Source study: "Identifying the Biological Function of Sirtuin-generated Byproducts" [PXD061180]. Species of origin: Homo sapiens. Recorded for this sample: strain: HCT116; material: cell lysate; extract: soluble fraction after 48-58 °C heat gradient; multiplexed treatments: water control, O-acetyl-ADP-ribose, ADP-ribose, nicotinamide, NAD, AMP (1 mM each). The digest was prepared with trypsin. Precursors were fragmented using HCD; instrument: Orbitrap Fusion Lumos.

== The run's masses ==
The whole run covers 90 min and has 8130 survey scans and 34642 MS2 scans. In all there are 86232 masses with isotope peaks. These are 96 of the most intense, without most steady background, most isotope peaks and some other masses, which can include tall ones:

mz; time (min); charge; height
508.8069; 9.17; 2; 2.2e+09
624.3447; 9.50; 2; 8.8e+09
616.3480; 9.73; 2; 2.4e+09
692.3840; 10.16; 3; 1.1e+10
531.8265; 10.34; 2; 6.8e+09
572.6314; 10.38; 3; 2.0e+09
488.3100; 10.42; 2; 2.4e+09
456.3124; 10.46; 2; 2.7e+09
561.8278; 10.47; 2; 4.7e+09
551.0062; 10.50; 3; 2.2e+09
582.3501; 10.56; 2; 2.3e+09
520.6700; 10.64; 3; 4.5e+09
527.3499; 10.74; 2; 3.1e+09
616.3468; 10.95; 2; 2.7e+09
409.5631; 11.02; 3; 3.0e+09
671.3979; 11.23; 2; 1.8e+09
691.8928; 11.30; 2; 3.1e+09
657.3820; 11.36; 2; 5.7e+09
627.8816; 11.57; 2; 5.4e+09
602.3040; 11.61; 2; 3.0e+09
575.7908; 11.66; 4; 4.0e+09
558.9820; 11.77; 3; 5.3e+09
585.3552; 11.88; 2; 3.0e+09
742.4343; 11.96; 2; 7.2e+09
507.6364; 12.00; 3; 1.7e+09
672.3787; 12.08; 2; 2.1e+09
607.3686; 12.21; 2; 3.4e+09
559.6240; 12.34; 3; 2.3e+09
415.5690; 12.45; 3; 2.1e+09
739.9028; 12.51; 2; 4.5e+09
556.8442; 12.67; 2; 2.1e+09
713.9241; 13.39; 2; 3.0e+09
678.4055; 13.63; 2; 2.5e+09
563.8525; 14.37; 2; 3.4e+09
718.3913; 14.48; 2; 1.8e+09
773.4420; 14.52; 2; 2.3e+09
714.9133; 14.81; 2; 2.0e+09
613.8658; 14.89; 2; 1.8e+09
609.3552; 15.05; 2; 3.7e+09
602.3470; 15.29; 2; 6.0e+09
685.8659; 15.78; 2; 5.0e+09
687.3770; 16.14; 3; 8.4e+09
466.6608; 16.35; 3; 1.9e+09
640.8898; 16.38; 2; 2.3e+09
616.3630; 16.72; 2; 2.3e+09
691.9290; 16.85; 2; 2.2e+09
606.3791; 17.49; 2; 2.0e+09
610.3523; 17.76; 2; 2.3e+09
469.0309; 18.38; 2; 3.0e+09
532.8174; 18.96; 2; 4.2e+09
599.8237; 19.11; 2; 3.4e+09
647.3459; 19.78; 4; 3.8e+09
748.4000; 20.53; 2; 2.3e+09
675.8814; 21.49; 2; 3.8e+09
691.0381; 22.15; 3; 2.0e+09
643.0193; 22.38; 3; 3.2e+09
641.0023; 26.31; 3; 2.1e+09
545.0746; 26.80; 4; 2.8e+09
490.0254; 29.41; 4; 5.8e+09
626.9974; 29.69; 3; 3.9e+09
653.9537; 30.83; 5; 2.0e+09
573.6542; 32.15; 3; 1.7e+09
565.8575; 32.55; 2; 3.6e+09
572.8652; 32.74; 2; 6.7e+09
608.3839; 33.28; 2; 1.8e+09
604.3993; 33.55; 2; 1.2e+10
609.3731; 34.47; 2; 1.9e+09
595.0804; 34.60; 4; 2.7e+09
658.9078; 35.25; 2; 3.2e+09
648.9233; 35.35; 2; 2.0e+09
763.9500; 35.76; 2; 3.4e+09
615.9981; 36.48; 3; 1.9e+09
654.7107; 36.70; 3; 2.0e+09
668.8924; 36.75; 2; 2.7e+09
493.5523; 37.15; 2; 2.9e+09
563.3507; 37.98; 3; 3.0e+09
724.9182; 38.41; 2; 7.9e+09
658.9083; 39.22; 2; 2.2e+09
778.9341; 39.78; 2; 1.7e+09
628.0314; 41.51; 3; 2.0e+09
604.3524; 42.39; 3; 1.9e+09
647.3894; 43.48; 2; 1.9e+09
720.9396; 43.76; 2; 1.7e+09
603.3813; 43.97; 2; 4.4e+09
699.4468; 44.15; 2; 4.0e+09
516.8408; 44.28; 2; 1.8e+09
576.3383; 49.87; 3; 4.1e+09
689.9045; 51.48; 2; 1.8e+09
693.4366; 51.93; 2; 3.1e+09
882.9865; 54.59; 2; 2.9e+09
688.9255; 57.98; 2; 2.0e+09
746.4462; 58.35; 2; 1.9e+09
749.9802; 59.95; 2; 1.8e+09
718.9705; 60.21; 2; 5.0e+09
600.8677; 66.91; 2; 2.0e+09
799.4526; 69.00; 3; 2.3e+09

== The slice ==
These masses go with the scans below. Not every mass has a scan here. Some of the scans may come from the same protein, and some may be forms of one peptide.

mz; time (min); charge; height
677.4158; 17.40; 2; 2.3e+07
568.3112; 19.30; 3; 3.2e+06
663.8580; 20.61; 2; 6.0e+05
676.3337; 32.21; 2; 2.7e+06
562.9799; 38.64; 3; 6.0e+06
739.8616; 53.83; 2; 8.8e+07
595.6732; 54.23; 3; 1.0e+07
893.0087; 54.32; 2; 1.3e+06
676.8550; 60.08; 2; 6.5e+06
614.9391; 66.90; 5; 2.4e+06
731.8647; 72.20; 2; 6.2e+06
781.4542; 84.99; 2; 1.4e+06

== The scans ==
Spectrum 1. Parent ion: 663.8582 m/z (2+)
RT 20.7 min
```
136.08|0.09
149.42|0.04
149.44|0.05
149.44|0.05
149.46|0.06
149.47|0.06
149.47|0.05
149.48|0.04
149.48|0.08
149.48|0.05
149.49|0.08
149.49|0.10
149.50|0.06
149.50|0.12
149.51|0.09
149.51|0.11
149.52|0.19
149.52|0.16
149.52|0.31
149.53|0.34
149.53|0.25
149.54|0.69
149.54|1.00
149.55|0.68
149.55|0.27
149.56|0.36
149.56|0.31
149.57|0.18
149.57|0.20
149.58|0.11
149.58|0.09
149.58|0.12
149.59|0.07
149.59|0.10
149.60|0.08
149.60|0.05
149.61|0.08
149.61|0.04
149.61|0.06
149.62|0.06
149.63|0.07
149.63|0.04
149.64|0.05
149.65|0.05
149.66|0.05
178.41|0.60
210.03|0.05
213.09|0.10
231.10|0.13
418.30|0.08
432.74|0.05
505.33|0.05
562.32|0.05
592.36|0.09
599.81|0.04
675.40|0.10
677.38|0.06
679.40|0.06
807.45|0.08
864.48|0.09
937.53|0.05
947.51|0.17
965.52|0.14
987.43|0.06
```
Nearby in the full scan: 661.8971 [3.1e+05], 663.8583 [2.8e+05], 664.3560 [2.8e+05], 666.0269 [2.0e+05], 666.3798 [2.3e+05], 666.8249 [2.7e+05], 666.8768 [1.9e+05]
Match: [TMTpro]-LSSSQGTIET
Confidence in the match: fairly high, 85%
Runners-up: -
Source protein: Serine/threonine-protein kinase TBK1 (TBK1, Q9UHD2)
Fragment assignments:
```
136.08|0.09 (unknown)
149.42|0.04 (unknown)
149.44|0.05 (unknown)
149.44|0.05 (unknown)
149.46|0.06 (unknown)
149.47|0.06 (unknown)
149.47|0.05 (unknown)
149.48|0.04 (unknown)
149.48|0.08 (unknown)
149.48|0.05 (unknown)
149.49|0.08 (unknown)
149.49|0.10 (unknown)
149.50|0.06 (unknown)
149.50|0.12 (unknown)
149.51|0.09 (unknown)
149.51|0.11 (unknown)
149.52|0.19 (unknown)
149.52|0.16 (unknown)
149.52|0.31 (unknown)
149.53|0.34 (unknown)
149.53|0.25 (unknown)
149.54|0.69 (unknown)
149.54|1.00 (unknown)
149.55|0.68 (unknown)
149.55|0.27 (unknown)
149.56|0.36 (unknown)
149.56|0.31 (unknown)
149.57|0.18 (unknown)
149.57|0.20 (unknown)
149.58|0.11 (unknown)
149.58|0.09 (unknown)
149.58|0.12 (unknown)
149.59|0.07 (unknown)
149.59|0.10 (unknown)
149.60|0.08 (unknown)
149.60|0.05 (unknown)
149.61|0.08 (unknown)
149.61|0.04 (unknown)
149.61|0.06 (unknown)
149.62|0.06 (unknown)
149.63|0.07 (unknown)
149.63|0.04 (unknown)
149.64|0.05 (unknown)
149.65|0.05 (unknown)
149.66|0.05 (unknown)
178.41|0.60 (unknown)
210.03|0.05 (unknown)
213.09|0.10 (unknown)
231.10|0.13 (y2-H2O)
418.30|0.08 (b1)
432.74|0.05 (unknown)
505.33|0.05 (b2)
562.32|0.05 (unknown)
592.36|0.09 (b3)
599.81|0.04 (unknown)
675.40|0.10 (unknown)
677.38|0.06 (unknown)
679.40|0.06 (b4)
807.45|0.08 (b5)
864.48|0.09 (b6)
937.53|0.05 (a7)
947.51|0.17 (b7-H2O)
965.52|0.14 (b7)
987.43|0.06 (unknown)
```

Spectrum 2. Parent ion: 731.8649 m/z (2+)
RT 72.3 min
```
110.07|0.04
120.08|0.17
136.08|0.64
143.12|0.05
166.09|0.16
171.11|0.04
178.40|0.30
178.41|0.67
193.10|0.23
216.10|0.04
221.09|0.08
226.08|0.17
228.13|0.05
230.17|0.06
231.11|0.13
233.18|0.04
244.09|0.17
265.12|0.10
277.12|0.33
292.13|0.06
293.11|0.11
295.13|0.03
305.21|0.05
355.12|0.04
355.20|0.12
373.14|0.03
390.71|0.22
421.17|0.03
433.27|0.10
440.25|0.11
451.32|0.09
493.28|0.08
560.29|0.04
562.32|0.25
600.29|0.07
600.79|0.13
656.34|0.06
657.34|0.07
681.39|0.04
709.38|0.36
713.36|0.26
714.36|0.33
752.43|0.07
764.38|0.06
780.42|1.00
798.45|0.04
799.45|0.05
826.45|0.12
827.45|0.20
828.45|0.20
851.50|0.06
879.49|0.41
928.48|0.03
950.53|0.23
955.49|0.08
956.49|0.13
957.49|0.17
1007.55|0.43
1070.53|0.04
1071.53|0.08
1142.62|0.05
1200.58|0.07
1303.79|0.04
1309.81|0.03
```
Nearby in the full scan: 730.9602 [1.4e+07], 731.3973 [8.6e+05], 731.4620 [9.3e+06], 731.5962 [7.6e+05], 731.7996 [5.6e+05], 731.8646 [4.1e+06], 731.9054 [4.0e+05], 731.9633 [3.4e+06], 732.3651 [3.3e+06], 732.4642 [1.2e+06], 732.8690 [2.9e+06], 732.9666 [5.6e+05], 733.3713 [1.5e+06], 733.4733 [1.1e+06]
Match: [TMTpro]-GMYGIENEVF
Confidence in the match: medium, 70%
Runners-up: -
Source protein: L-lactate dehydrogenase B chain (LDHB, P07195), if the peptide is right
Fragment assignments:
```
110.07|0.04 (unknown)
120.08|0.17 (immonium F)
136.08|0.64 (immonium Y)
143.12|0.05 (unknown)
166.09|0.16 (y1)
171.11|0.04 (unknown)
178.40|0.30 (unknown)
178.41|0.67 (unknown)
193.10|0.23 (unknown)
216.10|0.04 (unknown)
221.09|0.08 (unknown)
226.08|0.17 (unknown)
228.13|0.05 (unknown)
230.17|0.06 (unknown)
231.11|0.13 (unknown)
233.18|0.04 (unknown)
244.09|0.17 (unknown)
265.12|0.10 (unknown)
277.12|0.33 (unknown)
292.13|0.06 (unknown)
293.11|0.11 (unknown)
295.13|0.03 (unknown)
305.21|0.05 (cleaved tag)
355.12|0.04 (unknown)
355.20|0.12 (unknown)
373.14|0.03 (unknown)
390.71|0.22 (unknown)
421.17|0.03 (unknown)
433.27|0.10 (unknown)
440.25|0.11 (unknown)
451.32|0.09 (unknown)
493.28|0.08 (b2)
560.29|0.04 (unknown)
562.32|0.25 (unknown)
600.29|0.07 (unknown)
600.79|0.13 (unknown)
656.34|0.06 (b3)
657.34|0.07 (unknown)
681.39|0.04 (unknown)
709.38|0.36 (unknown)
713.36|0.26 (b4)
714.36|0.33 (unknown)
752.43|0.07 (unknown)
764.38|0.06 (unknown)
780.42|1.00 (unknown)
798.45|0.04 (a5)
799.45|0.05 (unknown)
826.45|0.12 (b5)
827.45|0.20 (unknown)
828.45|0.20 (unknown)
851.50|0.06 (unknown)
879.49|0.41 (unknown)
928.48|0.03 (unknown)
950.53|0.23 (unknown)
955.49|0.08 (b6)
956.49|0.13 (unknown)
957.49|0.17 (unknown)
1007.55|0.43 (unknown)
1070.53|0.04 (unknown)
1071.53|0.08 (unknown)
1142.62|0.05 (unknown)
1200.58|0.07 (unknown)
1303.79|0.04 (unknown)
1309.81|0.03 (unknown)
```

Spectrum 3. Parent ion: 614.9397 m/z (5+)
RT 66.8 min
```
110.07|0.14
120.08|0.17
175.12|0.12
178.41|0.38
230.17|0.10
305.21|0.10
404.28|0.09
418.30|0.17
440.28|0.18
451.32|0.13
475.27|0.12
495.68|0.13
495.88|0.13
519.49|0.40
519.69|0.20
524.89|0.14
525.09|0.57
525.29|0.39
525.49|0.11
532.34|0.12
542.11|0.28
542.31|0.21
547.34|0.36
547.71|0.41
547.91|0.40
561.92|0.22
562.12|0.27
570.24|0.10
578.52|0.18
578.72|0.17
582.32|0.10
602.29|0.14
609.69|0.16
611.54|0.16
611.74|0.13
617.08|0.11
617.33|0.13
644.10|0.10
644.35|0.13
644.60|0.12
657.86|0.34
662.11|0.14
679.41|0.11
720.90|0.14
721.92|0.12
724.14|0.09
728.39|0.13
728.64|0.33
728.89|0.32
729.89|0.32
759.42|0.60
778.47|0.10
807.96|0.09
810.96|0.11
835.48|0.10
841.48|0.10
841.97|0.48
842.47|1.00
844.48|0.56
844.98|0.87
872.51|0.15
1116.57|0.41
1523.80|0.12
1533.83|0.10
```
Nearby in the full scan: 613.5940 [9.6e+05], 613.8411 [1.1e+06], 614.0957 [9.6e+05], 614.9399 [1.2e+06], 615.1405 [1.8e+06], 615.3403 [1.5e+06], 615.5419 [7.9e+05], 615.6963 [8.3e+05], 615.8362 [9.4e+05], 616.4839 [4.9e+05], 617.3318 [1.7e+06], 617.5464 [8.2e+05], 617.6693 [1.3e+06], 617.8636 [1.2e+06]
Match: no peptide assigned

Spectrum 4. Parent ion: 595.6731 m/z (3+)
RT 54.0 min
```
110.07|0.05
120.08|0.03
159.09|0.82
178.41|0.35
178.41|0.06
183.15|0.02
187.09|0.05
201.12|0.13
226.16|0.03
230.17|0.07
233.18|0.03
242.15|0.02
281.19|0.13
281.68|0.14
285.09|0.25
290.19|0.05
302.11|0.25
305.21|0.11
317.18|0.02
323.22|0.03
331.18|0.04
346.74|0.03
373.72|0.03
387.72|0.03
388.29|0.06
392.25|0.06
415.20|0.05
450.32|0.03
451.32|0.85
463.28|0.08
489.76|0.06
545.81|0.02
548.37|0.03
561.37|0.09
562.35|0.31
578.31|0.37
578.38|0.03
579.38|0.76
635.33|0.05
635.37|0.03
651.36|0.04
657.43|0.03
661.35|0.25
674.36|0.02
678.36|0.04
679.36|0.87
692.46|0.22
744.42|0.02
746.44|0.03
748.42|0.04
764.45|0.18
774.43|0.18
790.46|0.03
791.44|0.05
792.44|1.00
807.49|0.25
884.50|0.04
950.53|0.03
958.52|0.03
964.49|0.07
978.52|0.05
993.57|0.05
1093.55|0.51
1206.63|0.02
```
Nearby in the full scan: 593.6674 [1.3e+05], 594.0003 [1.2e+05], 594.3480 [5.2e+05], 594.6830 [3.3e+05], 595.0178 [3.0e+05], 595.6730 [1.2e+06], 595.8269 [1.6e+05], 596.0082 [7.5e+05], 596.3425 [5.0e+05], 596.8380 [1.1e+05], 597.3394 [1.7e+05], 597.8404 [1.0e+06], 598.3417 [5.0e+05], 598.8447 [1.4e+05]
Match: [TMTpro]-SADTLWDIQK[TMTpro]
Confidence in the match: high, 99%
Runners-up: -
Source protein: L-lactate dehydrogenase B chain (LDHB, P07195)
Fragment assignments:
```
110.07|0.05 (unknown)
120.08|0.03 (unknown)
159.09|0.82 (immonium W)
178.41|0.35 (unknown)
178.41|0.06 (unknown)
183.15|0.02 (unknown)
187.09|0.05 (unknown)
201.12|0.13 (unknown)
226.16|0.03 (y1++)
230.17|0.07 (unknown)
233.18|0.03 (unknown)
242.15|0.02 (internal IQ)
281.19|0.13 (unknown)
281.68|0.14 (y2-NH3++)
285.09|0.25 (unknown)
290.19|0.05 (y2++)
302.11|0.25 (internal WD)
305.21|0.11 (cleaved tag)
317.18|0.02 (unknown)
323.22|0.03 (unknown)
331.18|0.04 (unknown)
346.74|0.03 (y3++)
373.72|0.03 (unknown)
387.72|0.03 (unknown)
388.29|0.06 (unknown)
392.25|0.06 (b1)
415.20|0.05 (internal LWD)
450.32|0.03 (unknown)
451.32|0.85 (y1)
463.28|0.08 (b2)
489.76|0.06 (unknown)
545.81|0.02 (unknown)
548.37|0.03 (unknown)
561.37|0.09 (y2-H2O)
562.35|0.31 (y2-NH3)
578.31|0.37 (b3)
578.38|0.03 (unknown)
579.38|0.76 (y2)
635.33|0.05 (unknown)
635.37|0.03 (unknown)
651.36|0.04 (a4)
657.43|0.03 (unknown)
661.35|0.25 (b4-H2O)
674.36|0.02 (unknown)
678.36|0.04 (unknown)
679.36|0.87 (b4)
692.46|0.22 (y3)
744.42|0.02 (unknown)
746.44|0.03 (unknown)
748.42|0.04 (unknown)
764.45|0.18 (a5)
774.43|0.18 (b5-H2O)
790.46|0.03 (y4-NH3)
791.44|0.05 (unknown)
792.44|1.00 (b5)
807.49|0.25 (y4)
884.50|0.04 (unknown)
950.53|0.03 (a6)
958.52|0.03 (unknown)
964.49|0.07 (unknown)
978.52|0.05 (b6)
993.57|0.05 (y5)
1093.55|0.51 (b7)
1206.63|0.02 (b8)
```

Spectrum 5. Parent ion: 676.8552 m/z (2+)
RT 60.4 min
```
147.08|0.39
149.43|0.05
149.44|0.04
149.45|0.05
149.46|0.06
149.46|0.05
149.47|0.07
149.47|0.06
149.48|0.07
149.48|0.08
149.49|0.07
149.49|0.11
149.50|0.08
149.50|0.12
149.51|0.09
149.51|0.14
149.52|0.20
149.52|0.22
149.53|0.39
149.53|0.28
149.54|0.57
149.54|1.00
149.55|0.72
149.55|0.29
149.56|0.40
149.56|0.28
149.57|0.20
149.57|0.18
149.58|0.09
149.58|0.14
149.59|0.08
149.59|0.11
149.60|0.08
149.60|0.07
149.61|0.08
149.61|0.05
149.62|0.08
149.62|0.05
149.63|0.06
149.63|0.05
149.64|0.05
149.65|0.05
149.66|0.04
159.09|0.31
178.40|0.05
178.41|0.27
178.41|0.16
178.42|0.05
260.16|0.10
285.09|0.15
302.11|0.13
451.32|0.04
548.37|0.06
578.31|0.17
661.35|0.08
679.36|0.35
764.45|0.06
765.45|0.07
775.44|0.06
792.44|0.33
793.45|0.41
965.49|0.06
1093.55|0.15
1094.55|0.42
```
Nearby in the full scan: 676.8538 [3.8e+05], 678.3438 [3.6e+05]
Against scan 4, the neutral mass is about 432.30 Da lighter. Recurring here: that scan's b3, b4, b5 and b7. Shifted by that mass: scan 4's y2 to 147.08 (y1 here), y3 to 260.16 (y2 here).
Match: [TMTpro]-SADTLWDIQ
Confidence in the match: high, 98%
Runners-up: -
Source protein: L-lactate dehydrogenase B chain (LDHB, P07195)
Fragment assignments:
```
147.08|0.39 (y1)
149.43|0.05 (unknown)
149.44|0.04 (unknown)
149.45|0.05 (unknown)
149.46|0.06 (unknown)
149.46|0.05 (unknown)
149.47|0.07 (unknown)
149.47|0.06 (unknown)
149.48|0.07 (unknown)
149.48|0.08 (unknown)
149.49|0.07 (unknown)
149.49|0.11 (unknown)
149.50|0.08 (unknown)
149.50|0.12 (unknown)
149.51|0.09 (unknown)
149.51|0.14 (unknown)
149.52|0.20 (unknown)
149.52|0.22 (unknown)
149.53|0.39 (unknown)
149.53|0.28 (unknown)
149.54|0.57 (unknown)
149.54|1.00 (unknown)
149.55|0.72 (unknown)
149.55|0.29 (unknown)
149.56|0.40 (unknown)
149.56|0.28 (unknown)
149.57|0.20 (unknown)
149.57|0.18 (unknown)
149.58|0.09 (unknown)
149.58|0.14 (unknown)
149.59|0.08 (unknown)
149.59|0.11 (unknown)
149.60|0.08 (unknown)
149.60|0.07 (unknown)
149.61|0.08 (unknown)
149.61|0.05 (unknown)
149.62|0.08 (unknown)
149.62|0.05 (unknown)
149.63|0.06 (unknown)
149.63|0.05 (unknown)
149.64|0.05 (unknown)
149.65|0.05 (unknown)
149.66|0.04 (unknown)
159.09|0.31 (immonium W)
178.40|0.05 (unknown)
178.41|0.27 (unknown)
178.41|0.16 (unknown)
178.42|0.05 (unknown)
260.16|0.10 (y2)
285.09|0.15 (unknown)
302.11|0.13 (unknown)
451.32|0.04 (unknown)
548.37|0.06 (unknown)
578.31|0.17 (b3)
661.35|0.08 (b4-H2O)
679.36|0.35 (b4)
764.45|0.06 (a5)
765.45|0.07 (unknown)
775.44|0.06 (unknown)
792.44|0.33 (b5)
793.45|0.41 (unknown)
965.49|0.06 (unknown)
1093.55|0.15 (b7)
1094.55|0.42 (unknown)
```

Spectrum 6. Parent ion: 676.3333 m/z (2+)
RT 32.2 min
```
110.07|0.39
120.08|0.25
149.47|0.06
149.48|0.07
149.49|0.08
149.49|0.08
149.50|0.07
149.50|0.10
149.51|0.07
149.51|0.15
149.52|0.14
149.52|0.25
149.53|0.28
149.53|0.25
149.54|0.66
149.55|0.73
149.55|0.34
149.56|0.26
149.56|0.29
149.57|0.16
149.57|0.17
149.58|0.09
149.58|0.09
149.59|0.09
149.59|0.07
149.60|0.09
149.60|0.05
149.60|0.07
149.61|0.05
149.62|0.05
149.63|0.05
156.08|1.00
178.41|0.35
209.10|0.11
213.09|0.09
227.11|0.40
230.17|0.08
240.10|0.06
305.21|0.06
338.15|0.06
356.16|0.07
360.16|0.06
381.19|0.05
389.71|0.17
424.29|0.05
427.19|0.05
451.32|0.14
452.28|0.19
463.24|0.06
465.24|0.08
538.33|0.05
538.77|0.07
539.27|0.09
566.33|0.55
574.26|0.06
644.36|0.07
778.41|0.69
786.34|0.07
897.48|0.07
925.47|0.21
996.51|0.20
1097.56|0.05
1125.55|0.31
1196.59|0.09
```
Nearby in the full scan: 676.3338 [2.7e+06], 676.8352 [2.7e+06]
Match: [TMTpro]-FNPDFAEAH
Confidence in the match: high, 99%
Runners-up: -
Source protein: Anaphase-promoting complex subunit 5 (ANAPC5, Q9UJX4)
Fragment assignments:
```
110.07|0.39 (immonium H)
120.08|0.25 (immonium F)
149.47|0.06 (unknown)
149.48|0.07 (unknown)
149.49|0.08 (unknown)
149.49|0.08 (unknown)
149.50|0.07 (unknown)
149.50|0.10 (unknown)
149.51|0.07 (unknown)
149.51|0.15 (unknown)
149.52|0.14 (unknown)
149.52|0.25 (unknown)
149.53|0.28 (unknown)
149.53|0.25 (unknown)
149.54|0.66 (unknown)
149.55|0.73 (unknown)
149.55|0.34 (unknown)
149.56|0.26 (unknown)
149.56|0.29 (unknown)
149.57|0.16 (unknown)
149.57|0.17 (unknown)
149.58|0.09 (unknown)
149.58|0.09 (unknown)
149.59|0.09 (unknown)
149.59|0.07 (unknown)
149.60|0.09 (unknown)
149.60|0.05 (unknown)
149.60|0.07 (unknown)
149.61|0.05 (unknown)
149.62|0.05 (unknown)
149.63|0.05 (unknown)
156.08|1.00 (y1)
178.41|0.35 (unknown)
209.10|0.11 (y2-H2O)
213.09|0.09 (internal PD)
227.11|0.40 (y2)
230.17|0.08 (unknown)
240.10|0.06 (unknown)
305.21|0.06 (cleaved tag)
338.15|0.06 (y3-H2O)
356.16|0.07 (y3)
360.16|0.06 (internal PDF)
381.19|0.05 (unknown)
389.71|0.17 (unknown)
424.29|0.05 (a1)
427.19|0.05 (y4)
451.32|0.14 (unknown)
452.28|0.19 (b1)
463.24|0.06 (unknown)
465.24|0.08 (unknown)
538.33|0.05 (a2)
538.77|0.07 (unknown)
539.27|0.09 (unknown)
566.33|0.55 (b2)
574.26|0.06 (y5)
644.36|0.07 (unknown)
778.41|0.69 (b4)
786.34|0.07 (y7)
897.48|0.07 (a5)
925.47|0.21 (b5)
996.51|0.20 (b6)
1097.56|0.05 (a7)
1125.55|0.31 (b7)
1196.59|0.09 (b8)
```

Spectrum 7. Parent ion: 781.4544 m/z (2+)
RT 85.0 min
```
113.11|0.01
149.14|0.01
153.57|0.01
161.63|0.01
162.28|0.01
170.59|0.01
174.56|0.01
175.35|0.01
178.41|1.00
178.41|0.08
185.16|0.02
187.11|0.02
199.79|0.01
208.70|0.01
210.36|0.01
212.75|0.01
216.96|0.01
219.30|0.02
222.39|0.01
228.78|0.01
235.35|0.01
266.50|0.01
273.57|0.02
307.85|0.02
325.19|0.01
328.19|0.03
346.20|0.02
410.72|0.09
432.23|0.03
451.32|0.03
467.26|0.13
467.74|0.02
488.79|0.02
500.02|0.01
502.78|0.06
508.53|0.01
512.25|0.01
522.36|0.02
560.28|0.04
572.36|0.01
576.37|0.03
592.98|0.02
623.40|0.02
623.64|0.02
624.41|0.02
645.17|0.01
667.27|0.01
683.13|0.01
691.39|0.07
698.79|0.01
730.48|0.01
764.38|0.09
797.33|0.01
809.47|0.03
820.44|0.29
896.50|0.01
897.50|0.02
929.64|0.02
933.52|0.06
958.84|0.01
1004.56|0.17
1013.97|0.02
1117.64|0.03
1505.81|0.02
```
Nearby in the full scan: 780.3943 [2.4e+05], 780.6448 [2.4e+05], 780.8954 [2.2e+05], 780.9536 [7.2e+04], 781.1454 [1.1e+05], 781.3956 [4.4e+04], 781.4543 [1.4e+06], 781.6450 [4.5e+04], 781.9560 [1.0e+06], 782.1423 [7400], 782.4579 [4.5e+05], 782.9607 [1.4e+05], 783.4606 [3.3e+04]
Match: [TMTpro]-SLADELALVDVL
Confidence in the match: high, 99%
Runners-up: -
Source protein: L-lactate dehydrogenase B chain (LDHB, P07195)
Fragment assignments:
```
113.11|0.01 (unknown)
149.14|0.01 (unknown)
153.57|0.01 (unknown)
161.63|0.01 (unknown)
162.28|0.01 (unknown)
170.59|0.01 (unknown)
174.56|0.01 (unknown)
175.35|0.01 (unknown)
178.41|1.00 (unknown)
178.41|0.08 (unknown)
185.16|0.02 (unknown)
187.11|0.02 (unknown)
199.79|0.01 (unknown)
208.70|0.01 (unknown)
210.36|0.01 (unknown)
212.75|0.01 (unknown)
216.96|0.01 (unknown)
219.30|0.02 (unknown)
222.39|0.01 (unknown)
228.78|0.01 (unknown)
235.35|0.01 (unknown)
266.50|0.01 (unknown)
273.57|0.02 (unknown)
307.85|0.02 (unknown)
325.19|0.01 (unknown)
328.19|0.03 (y3-H2O)
346.20|0.02 (unknown)
410.72|0.09 (unknown)
432.23|0.03 (unknown)
451.32|0.03 (unknown)
467.26|0.13 (unknown)
467.74|0.02 (unknown)
488.79|0.02 (unknown)
500.02|0.01 (unknown)
502.78|0.06 (unknown)
508.53|0.01 (unknown)
512.25|0.01 (unknown)
522.36|0.02 (unknown)
560.28|0.04 (unknown)
572.36|0.01 (unknown)
576.37|0.03 (b3)
592.98|0.02 (unknown)
623.40|0.02 (unknown)
623.64|0.02 (unknown)
624.41|0.02 (unknown)
645.17|0.01 (unknown)
667.27|0.01 (unknown)
683.13|0.01 (unknown)
691.39|0.07 (b4)
698.79|0.01 (unknown)
730.48|0.01 (unknown)
764.38|0.09 (unknown)
797.33|0.01 (unknown)
809.47|0.03 (unknown)
820.44|0.29 (b5)
896.50|0.01 (unknown)
897.50|0.02 (unknown)
929.64|0.02 (unknown)
933.52|0.06 (b6)
958.84|0.01 (unknown)
1004.56|0.17 (b7)
1013.97|0.02 (unknown)
1117.64|0.03 (b8)
1505.81|0.02 (unknown)
```

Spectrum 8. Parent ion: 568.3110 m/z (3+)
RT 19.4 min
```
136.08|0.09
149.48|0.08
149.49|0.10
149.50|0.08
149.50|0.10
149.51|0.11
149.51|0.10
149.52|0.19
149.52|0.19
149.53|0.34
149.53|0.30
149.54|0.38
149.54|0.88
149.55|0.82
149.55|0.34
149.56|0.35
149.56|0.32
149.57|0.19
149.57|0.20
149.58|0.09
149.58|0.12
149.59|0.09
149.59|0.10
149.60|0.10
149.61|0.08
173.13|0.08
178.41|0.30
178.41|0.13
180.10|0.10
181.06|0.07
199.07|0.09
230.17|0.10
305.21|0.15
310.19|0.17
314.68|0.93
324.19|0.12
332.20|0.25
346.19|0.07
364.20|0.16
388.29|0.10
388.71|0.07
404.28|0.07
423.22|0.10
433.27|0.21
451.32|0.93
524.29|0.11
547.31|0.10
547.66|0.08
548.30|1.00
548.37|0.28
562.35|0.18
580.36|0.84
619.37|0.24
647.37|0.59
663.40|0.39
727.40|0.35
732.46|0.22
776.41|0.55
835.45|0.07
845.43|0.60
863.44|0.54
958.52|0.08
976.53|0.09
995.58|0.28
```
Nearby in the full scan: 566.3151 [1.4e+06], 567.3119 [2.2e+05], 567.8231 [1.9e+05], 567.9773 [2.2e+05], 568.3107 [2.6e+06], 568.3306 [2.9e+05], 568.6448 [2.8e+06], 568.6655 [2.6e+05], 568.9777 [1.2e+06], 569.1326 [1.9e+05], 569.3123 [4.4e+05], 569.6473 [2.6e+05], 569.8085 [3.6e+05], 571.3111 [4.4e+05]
Match: [TMTpro]-QDVESLM[Oxidation]EK[TMTpro]
Confidence in the match: high, 99%
Runners-up: -
Source protein: Coiled-coil domain-containing protein 91 (CCDC91, Q7Z6B0)
Fragment assignments:
```
136.08|0.09 (unknown)
149.48|0.08 (unknown)
149.49|0.10 (unknown)
149.50|0.08 (unknown)
149.50|0.10 (unknown)
149.51|0.11 (unknown)
149.51|0.10 (unknown)
149.52|0.19 (unknown)
149.52|0.19 (unknown)
149.53|0.34 (unknown)
149.53|0.30 (unknown)
149.54|0.38 (unknown)
149.54|0.88 (unknown)
149.55|0.82 (unknown)
149.55|0.34 (unknown)
149.56|0.35 (unknown)
149.56|0.32 (unknown)
149.57|0.19 (unknown)
149.57|0.20 (unknown)
149.58|0.09 (unknown)
149.58|0.12 (unknown)
149.59|0.09 (unknown)
149.59|0.10 (unknown)
149.60|0.10 (unknown)
149.61|0.08 (unknown)
173.13|0.08 (unknown)
178.41|0.30 (unknown)
178.41|0.13 (unknown)
180.10|0.10 (unknown)
181.06|0.07 (unknown)
199.07|0.09 (unknown)
230.17|0.10 (unknown)
305.21|0.15 (cleaved tag)
310.19|0.17 (unknown)
314.68|0.93 (unknown)
324.19|0.12 (unknown)
332.20|0.25 (y3-CH4SO++)
346.19|0.07 (unknown)
364.20|0.16 (y3++)
388.29|0.10 (unknown)
388.71|0.07 (unknown)
404.28|0.07 (unknown)
423.22|0.10 (unknown)
433.27|0.21 (b1)
451.32|0.93 (y1)
524.29|0.11 (unknown)
547.31|0.10 (unknown)
547.66|0.08 (unknown)
548.30|1.00 (b2)
548.37|0.28 (unknown)
562.35|0.18 (y2-H2O)
580.36|0.84 (y2)
619.37|0.24 (a3)
647.37|0.59 (b3)
663.40|0.39 (y3-CH4SO)
727.40|0.35 (y3)
732.46|0.22 (unknown)
776.41|0.55 (b4)
835.45|0.07 (a5)
845.43|0.60 (b5-H2O)
863.44|0.54 (b5)
958.52|0.08 (b6-H2O)
976.53|0.09 (b6)
995.58|0.28 (unknown)
```

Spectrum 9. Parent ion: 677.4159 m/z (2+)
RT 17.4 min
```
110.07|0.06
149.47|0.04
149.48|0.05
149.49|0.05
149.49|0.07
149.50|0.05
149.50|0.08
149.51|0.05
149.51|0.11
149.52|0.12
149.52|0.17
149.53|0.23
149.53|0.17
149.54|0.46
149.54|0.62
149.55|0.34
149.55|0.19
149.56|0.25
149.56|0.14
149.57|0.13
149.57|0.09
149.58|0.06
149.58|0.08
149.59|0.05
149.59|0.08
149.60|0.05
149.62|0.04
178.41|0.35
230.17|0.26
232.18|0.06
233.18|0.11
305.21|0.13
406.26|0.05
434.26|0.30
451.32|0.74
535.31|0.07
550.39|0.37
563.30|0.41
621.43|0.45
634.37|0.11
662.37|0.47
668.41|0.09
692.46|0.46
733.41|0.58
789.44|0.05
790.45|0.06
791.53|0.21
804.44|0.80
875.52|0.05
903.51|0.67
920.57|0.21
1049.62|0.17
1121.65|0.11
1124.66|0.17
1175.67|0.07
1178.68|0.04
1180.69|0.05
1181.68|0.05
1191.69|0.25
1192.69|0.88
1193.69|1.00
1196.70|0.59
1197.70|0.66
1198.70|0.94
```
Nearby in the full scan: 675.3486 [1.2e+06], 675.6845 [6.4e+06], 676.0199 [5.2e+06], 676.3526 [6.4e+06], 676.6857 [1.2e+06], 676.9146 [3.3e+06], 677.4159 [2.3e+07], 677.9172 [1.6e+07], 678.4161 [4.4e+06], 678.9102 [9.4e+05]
Match: [TMTpro]-EEVAAVK[TMTpro]
Confidence in the match: fairly high, 85%
Runners-up: -
Fragment assignments:
```
110.07|0.06 (unknown)
149.47|0.04 (unknown)
149.48|0.05 (unknown)
149.49|0.05 (unknown)
149.49|0.07 (unknown)
149.50|0.05 (unknown)
149.50|0.08 (unknown)
149.51|0.05 (unknown)
149.51|0.11 (unknown)
149.52|0.12 (unknown)
149.52|0.17 (unknown)
149.53|0.23 (unknown)
149.53|0.17 (unknown)
149.54|0.46 (unknown)
149.54|0.62 (unknown)
149.55|0.34 (unknown)
149.55|0.19 (unknown)
149.56|0.25 (unknown)
149.56|0.14 (unknown)
149.57|0.13 (unknown)
149.57|0.09 (unknown)
149.58|0.06 (unknown)
149.58|0.08 (unknown)
149.59|0.05 (unknown)
149.59|0.08 (unknown)
149.60|0.05 (unknown)
149.62|0.04 (unknown)
178.41|0.35 (unknown)
230.17|0.26 (unknown)
232.18|0.06 (unknown)
233.18|0.11 (unknown)
305.21|0.13 (cleaved tag)
406.26|0.05 (a1)
434.26|0.30 (b1)
451.32|0.74 (y1)
535.31|0.07 (a2)
550.39|0.37 (y2)
563.30|0.41 (b2)
621.43|0.45 (y3)
634.37|0.11 (a3)
662.37|0.47 (b3)
668.41|0.09 (parent-H2O++)
692.46|0.46 (y4)
733.41|0.58 (b4)
789.44|0.05 (unknown)
790.45|0.06 (unknown)
791.53|0.21 (y5)
804.44|0.80 (b5)
875.52|0.05 (a6)
903.51|0.67 (b6)
920.57|0.21 (y6)
1049.62|0.17 (unknown)
1121.65|0.11 (unknown)
1124.66|0.17 (unknown)
1175.67|0.07 (unknown)
1178.68|0.04 (unknown)
1180.69|0.05 (unknown)
1181.68|0.05 (unknown)
1191.69|0.25 (unknown)
1192.69|0.88 (unknown)
1193.69|1.00 (unknown)
1196.70|0.59 (unknown)
1197.70|0.66 (unknown)
1198.70|0.94 (unknown)
```

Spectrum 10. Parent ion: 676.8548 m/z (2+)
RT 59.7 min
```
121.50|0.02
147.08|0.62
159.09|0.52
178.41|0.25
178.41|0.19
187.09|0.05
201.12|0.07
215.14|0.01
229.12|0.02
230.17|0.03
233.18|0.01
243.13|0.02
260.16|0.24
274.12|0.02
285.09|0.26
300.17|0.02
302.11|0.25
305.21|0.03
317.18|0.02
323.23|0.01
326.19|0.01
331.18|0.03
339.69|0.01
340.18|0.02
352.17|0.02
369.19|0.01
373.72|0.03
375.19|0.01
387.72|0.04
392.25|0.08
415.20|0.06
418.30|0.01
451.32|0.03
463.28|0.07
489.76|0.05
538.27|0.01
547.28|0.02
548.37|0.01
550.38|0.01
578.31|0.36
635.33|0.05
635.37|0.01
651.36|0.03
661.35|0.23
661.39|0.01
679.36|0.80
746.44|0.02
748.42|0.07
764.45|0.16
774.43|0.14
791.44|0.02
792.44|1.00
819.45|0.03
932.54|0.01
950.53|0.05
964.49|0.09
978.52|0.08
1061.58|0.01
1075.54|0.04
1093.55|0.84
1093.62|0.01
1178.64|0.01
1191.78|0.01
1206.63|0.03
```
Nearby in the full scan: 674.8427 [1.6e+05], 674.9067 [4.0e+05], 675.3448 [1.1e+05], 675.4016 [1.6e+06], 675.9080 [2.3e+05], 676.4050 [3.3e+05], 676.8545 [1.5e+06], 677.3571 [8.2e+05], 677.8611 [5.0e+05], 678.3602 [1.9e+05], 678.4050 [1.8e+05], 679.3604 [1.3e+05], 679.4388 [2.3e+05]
Same precursor as scan 5. Recurring here: that scan's b3, b4, b5, b7, y1 and y2.
Match: [TMTpro]-SADTLWDIQ
Confidence in the match: high, 99%
Runners-up: -
Source protein: L-lactate dehydrogenase B chain (LDHB, P07195)
Fragment assignments:
```
121.50|0.02 (unknown)
147.08|0.62 (y1)
159.09|0.52 (immonium W)
178.41|0.25 (unknown)
178.41|0.19 (unknown)
187.09|0.05 (unknown)
201.12|0.07 (internal DI-CO)
215.14|0.01 (internal TL)
229.12|0.02 (internal DI)
230.17|0.03 (unknown)
233.18|0.01 (unknown)
243.13|0.02 (y2-NH3)
260.16|0.24 (y2)
274.12|0.02 (internal WD-CO)
285.09|0.26 (unknown)
300.17|0.02 (internal LW)
302.11|0.25 (internal WD)
305.21|0.03 (cleaved tag)
317.18|0.02 (unknown)
323.23|0.01 (unknown)
326.19|0.01 (unknown)
331.18|0.03 (unknown)
339.69|0.01 (unknown)
340.18|0.02 (unknown)
352.17|0.02 (unknown)
369.19|0.01 (unknown)
373.72|0.03 (unknown)
375.19|0.01 (y3)
387.72|0.04 (unknown)
392.25|0.08 (b1)
415.20|0.06 (internal LWD)
418.30|0.01 (unknown)
451.32|0.03 (unknown)
463.28|0.07 (b2)
489.76|0.05 (unknown)
538.27|0.01 (unknown)
547.28|0.02 (unknown)
548.37|0.01 (unknown)
550.38|0.01 (unknown)
578.31|0.36 (b3)
635.33|0.05 (unknown)
635.37|0.01 (unknown)
651.36|0.03 (a4)
661.35|0.23 (b4-H2O)
661.39|0.01 (unknown)
679.36|0.80 (b4)
746.44|0.02 (unknown)
748.42|0.07 (unknown)
764.45|0.16 (a5)
774.43|0.14 (b5-H2O)
791.44|0.02 (unknown)
792.44|1.00 (b5)
819.45|0.03 (unknown)
932.54|0.01 (unknown)
950.53|0.05 (a6)
964.49|0.09 (unknown)
978.52|0.08 (b6)
1061.58|0.01 (unknown)
1075.54|0.04 (b7-H2O)
1093.55|0.84 (b7)
1093.62|0.01 (unknown)
1178.64|0.01 (a8)
1191.78|0.01 (unknown)
1206.63|0.03 (b8)
```

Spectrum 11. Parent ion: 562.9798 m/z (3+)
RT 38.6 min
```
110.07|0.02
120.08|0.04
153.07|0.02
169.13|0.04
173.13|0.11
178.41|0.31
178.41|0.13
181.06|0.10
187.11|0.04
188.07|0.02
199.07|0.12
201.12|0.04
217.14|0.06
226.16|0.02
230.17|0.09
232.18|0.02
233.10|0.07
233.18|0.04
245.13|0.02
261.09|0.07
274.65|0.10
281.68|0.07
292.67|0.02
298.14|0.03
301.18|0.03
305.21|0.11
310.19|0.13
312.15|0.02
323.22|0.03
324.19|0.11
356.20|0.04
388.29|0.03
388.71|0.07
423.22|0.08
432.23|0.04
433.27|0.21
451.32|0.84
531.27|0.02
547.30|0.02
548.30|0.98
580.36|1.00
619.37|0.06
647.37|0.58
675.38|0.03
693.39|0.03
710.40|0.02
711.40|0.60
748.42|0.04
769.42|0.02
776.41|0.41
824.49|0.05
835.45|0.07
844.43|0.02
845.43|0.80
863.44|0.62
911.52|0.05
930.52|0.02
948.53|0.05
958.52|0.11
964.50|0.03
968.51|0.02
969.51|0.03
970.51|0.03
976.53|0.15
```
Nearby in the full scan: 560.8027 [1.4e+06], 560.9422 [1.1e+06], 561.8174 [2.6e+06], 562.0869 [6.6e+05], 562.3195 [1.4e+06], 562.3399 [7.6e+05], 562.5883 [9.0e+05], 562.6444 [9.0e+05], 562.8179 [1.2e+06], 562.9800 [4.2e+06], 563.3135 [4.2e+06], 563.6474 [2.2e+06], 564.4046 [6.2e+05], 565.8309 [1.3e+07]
Relative to scan 8, this peptide measures about 15.99 Da lighter. The peaks in common include that scan's b1, b2, b3, b4, b5, b6, y1 and y2. Shifted by that mass, divided by the ion's charge: scan 8's y3 to 711.40, y3++ to 356.20.
Match: [TMTpro]-QDVESLMEK[TMTpro]
Confidence in the match: high, 99%
Runners-up: -
Source protein: Coiled-coil domain-containing protein 91 (CCDC91, Q7Z6B0)
Fragment assignments:
```
110.07|0.02 (unknown)
120.08|0.04 (unknown)
153.07|0.02 (unknown)
169.13|0.04 (unknown)
173.13|0.11 (internal SL-CO)
178.41|0.31 (unknown)
178.41|0.13 (unknown)
181.06|0.10 (unknown)
187.11|0.04 (unknown)
188.07|0.02 (unknown)
199.07|0.12 (unknown)
201.12|0.04 (internal SL)
217.14|0.06 (internal LM-CO)
226.16|0.02 (y1++)
230.17|0.09 (unknown)
232.18|0.02 (unknown)
233.10|0.07 (internal ME-CO)
233.18|0.04 (unknown)
245.13|0.02 (internal LM)
261.09|0.07 (internal ME)
274.65|0.10 (unknown)
281.68|0.07 (y2-H2O++)
292.67|0.02 (unknown)
298.14|0.03 (unknown)
301.18|0.03 (unknown)
305.21|0.11 (cleaved tag)
310.19|0.13 (unknown)
312.15|0.02 (unknown)
323.22|0.03 (unknown)
324.19|0.11 (unknown)
356.20|0.04 (y3++)
388.29|0.03 (unknown)
388.71|0.07 (unknown)
423.22|0.08 (unknown)
432.23|0.04 (unknown)
433.27|0.21 (b1)
451.32|0.84 (y1)
531.27|0.02 (b2-NH3)
547.30|0.02 (unknown)
548.30|0.98 (b2)
580.36|1.00 (y2)
619.37|0.06 (a3)
647.37|0.58 (b3)
675.38|0.03 (unknown)
693.39|0.03 (y3-H2O)
710.40|0.02 (unknown)
711.40|0.60 (y3)
748.42|0.04 (a4)
769.42|0.02 (unknown)
776.41|0.41 (b4)
824.49|0.05 (y4)
835.45|0.07 (a5)
844.43|0.02 (unknown)
845.43|0.80 (b5-H2O)
863.44|0.62 (b5)
911.52|0.05 (y5)
930.52|0.02 (unknown)
948.53|0.05 (a6)
958.52|0.11 (b6-H2O)
964.50|0.03 (unknown)
968.51|0.02 (unknown)
969.51|0.03 (unknown)
970.51|0.03 (unknown)
976.53|0.15 (b6)
```

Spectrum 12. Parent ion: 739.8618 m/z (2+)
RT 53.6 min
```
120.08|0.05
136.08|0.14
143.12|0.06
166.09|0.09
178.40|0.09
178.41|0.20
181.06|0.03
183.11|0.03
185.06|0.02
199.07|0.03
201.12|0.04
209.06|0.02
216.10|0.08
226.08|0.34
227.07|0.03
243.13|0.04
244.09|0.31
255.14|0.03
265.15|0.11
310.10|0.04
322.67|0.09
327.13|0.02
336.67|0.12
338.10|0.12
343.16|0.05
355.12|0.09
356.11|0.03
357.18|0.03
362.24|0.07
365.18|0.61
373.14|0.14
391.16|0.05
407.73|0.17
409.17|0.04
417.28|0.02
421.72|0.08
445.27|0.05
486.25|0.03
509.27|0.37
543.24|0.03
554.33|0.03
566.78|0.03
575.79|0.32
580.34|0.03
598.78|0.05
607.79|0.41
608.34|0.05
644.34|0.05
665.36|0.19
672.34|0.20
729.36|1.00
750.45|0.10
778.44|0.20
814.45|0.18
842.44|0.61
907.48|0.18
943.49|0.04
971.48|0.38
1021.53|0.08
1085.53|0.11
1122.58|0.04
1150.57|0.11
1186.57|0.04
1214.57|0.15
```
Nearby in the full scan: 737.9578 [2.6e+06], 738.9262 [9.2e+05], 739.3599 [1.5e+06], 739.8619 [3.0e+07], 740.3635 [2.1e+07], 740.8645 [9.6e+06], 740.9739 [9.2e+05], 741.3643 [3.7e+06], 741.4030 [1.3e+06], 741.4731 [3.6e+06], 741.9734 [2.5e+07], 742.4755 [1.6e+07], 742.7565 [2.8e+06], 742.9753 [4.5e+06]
Match: [TMTpro]-GM[Oxidation]YGIENEVF
Confidence in the match: high, 99%
Runners-up: -
Source protein: L-lactate dehydrogenase B chain (LDHB, P07195)
Fragment assignments:
```
120.08|0.05 (immonium F)
136.08|0.14 (immonium Y)
143.12|0.06 (unknown)
166.09|0.09 (y1)
178.40|0.09 (unknown)
178.41|0.20 (unknown)
181.06|0.03 (unknown)
183.11|0.03 (unknown)
185.06|0.02 (unknown)
199.07|0.03 (unknown)
201.12|0.04 (unknown)
209.06|0.02 (unknown)
216.10|0.08 (unknown)
226.08|0.34 (unknown)
227.07|0.03 (unknown)
243.13|0.04 (unknown)
244.09|0.31 (unknown)
255.14|0.03 (unknown)
265.15|0.11 (y2)
310.10|0.04 (unknown)
322.67|0.09 (unknown)
327.13|0.02 (unknown)
336.67|0.12 (unknown)
338.10|0.12 (unknown)
343.16|0.05 (internal NEV)
355.12|0.09 (internal ENE-H2O)
356.11|0.03 (unknown)
357.18|0.03 (internal IEN)
362.24|0.07 (b1)
365.18|0.61 (unknown)
373.14|0.14 (internal ENE)
391.16|0.05 (unknown)
407.73|0.17 (unknown)
409.17|0.04 (unknown)
417.28|0.02 (unknown)
421.72|0.08 (unknown)
445.27|0.05 (b2-CH4SO)
486.25|0.03 (unknown)
509.27|0.37 (b2)
543.24|0.03 (unknown)
554.33|0.03 (unknown)
566.78|0.03 (unknown)
575.79|0.32 (unknown)
580.34|0.03 (unknown)
598.78|0.05 (unknown)
607.79|0.41 (unknown)
608.34|0.05 (b3-CH4SO)
644.34|0.05 (a3)
665.36|0.19 (b4-CH4SO)
672.34|0.20 (b3)
729.36|1.00 (b4)
750.45|0.10 (unknown)
778.44|0.20 (b5-CH4SO)
814.45|0.18 (a5)
842.44|0.61 (b5)
907.48|0.18 (b6-CH4SO)
943.49|0.04 (a6)
971.48|0.38 (b6)
1021.53|0.08 (b7-CH4SO)
1085.53|0.11 (b7)
1122.58|0.04 (unknown)
1150.57|0.11 (b8-CH4SO)
1186.57|0.04 (a8)
1214.57|0.15 (b8)
```

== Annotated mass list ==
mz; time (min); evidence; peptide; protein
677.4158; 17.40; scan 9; [TMTpro]-EEVAAVK[TMTpro]; -
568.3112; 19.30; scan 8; [TMTpro]-QDVESLM[Oxidation]EK[TMTpro]; CCDC91
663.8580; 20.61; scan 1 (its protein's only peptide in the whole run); [TMTpro]-LSSSQGTIET; TBK1 (rests on one peptide)
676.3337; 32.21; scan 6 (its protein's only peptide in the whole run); [TMTpro]-FNPDFAEAH; ANAPC5 (rests on one peptide)
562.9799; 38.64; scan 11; [TMTpro]-QDVESLMEK[TMTpro]; CCDC91
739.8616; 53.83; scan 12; [TMTpro]-GM[Oxidation]YGIENEVF; LDHB
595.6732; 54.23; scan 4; [TMTpro]-SADTLWDIQK[TMTpro]; LDHB
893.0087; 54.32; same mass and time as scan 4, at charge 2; [TMTpro]-SADTLWDIQK[TMTpro]; LDHB
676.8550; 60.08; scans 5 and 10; [TMTpro]-SADTLWDIQ; LDHB
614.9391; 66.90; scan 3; no label; -
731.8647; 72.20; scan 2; [TMTpro]-GMYGIENEVF (uncertain); LDHB, if the peptide is right
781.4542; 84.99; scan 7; [TMTpro]-SLADELALVDVL; LDHB

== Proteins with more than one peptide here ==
- Scans 4, 5, 7, 10 and 12: 4 peptides of L-lactate dehydrogenase B chain (LDHB, P07195). These scans cover residues 44-55, 280-289 and 320-329 of its 334 residues. Scan 2 may belong here too.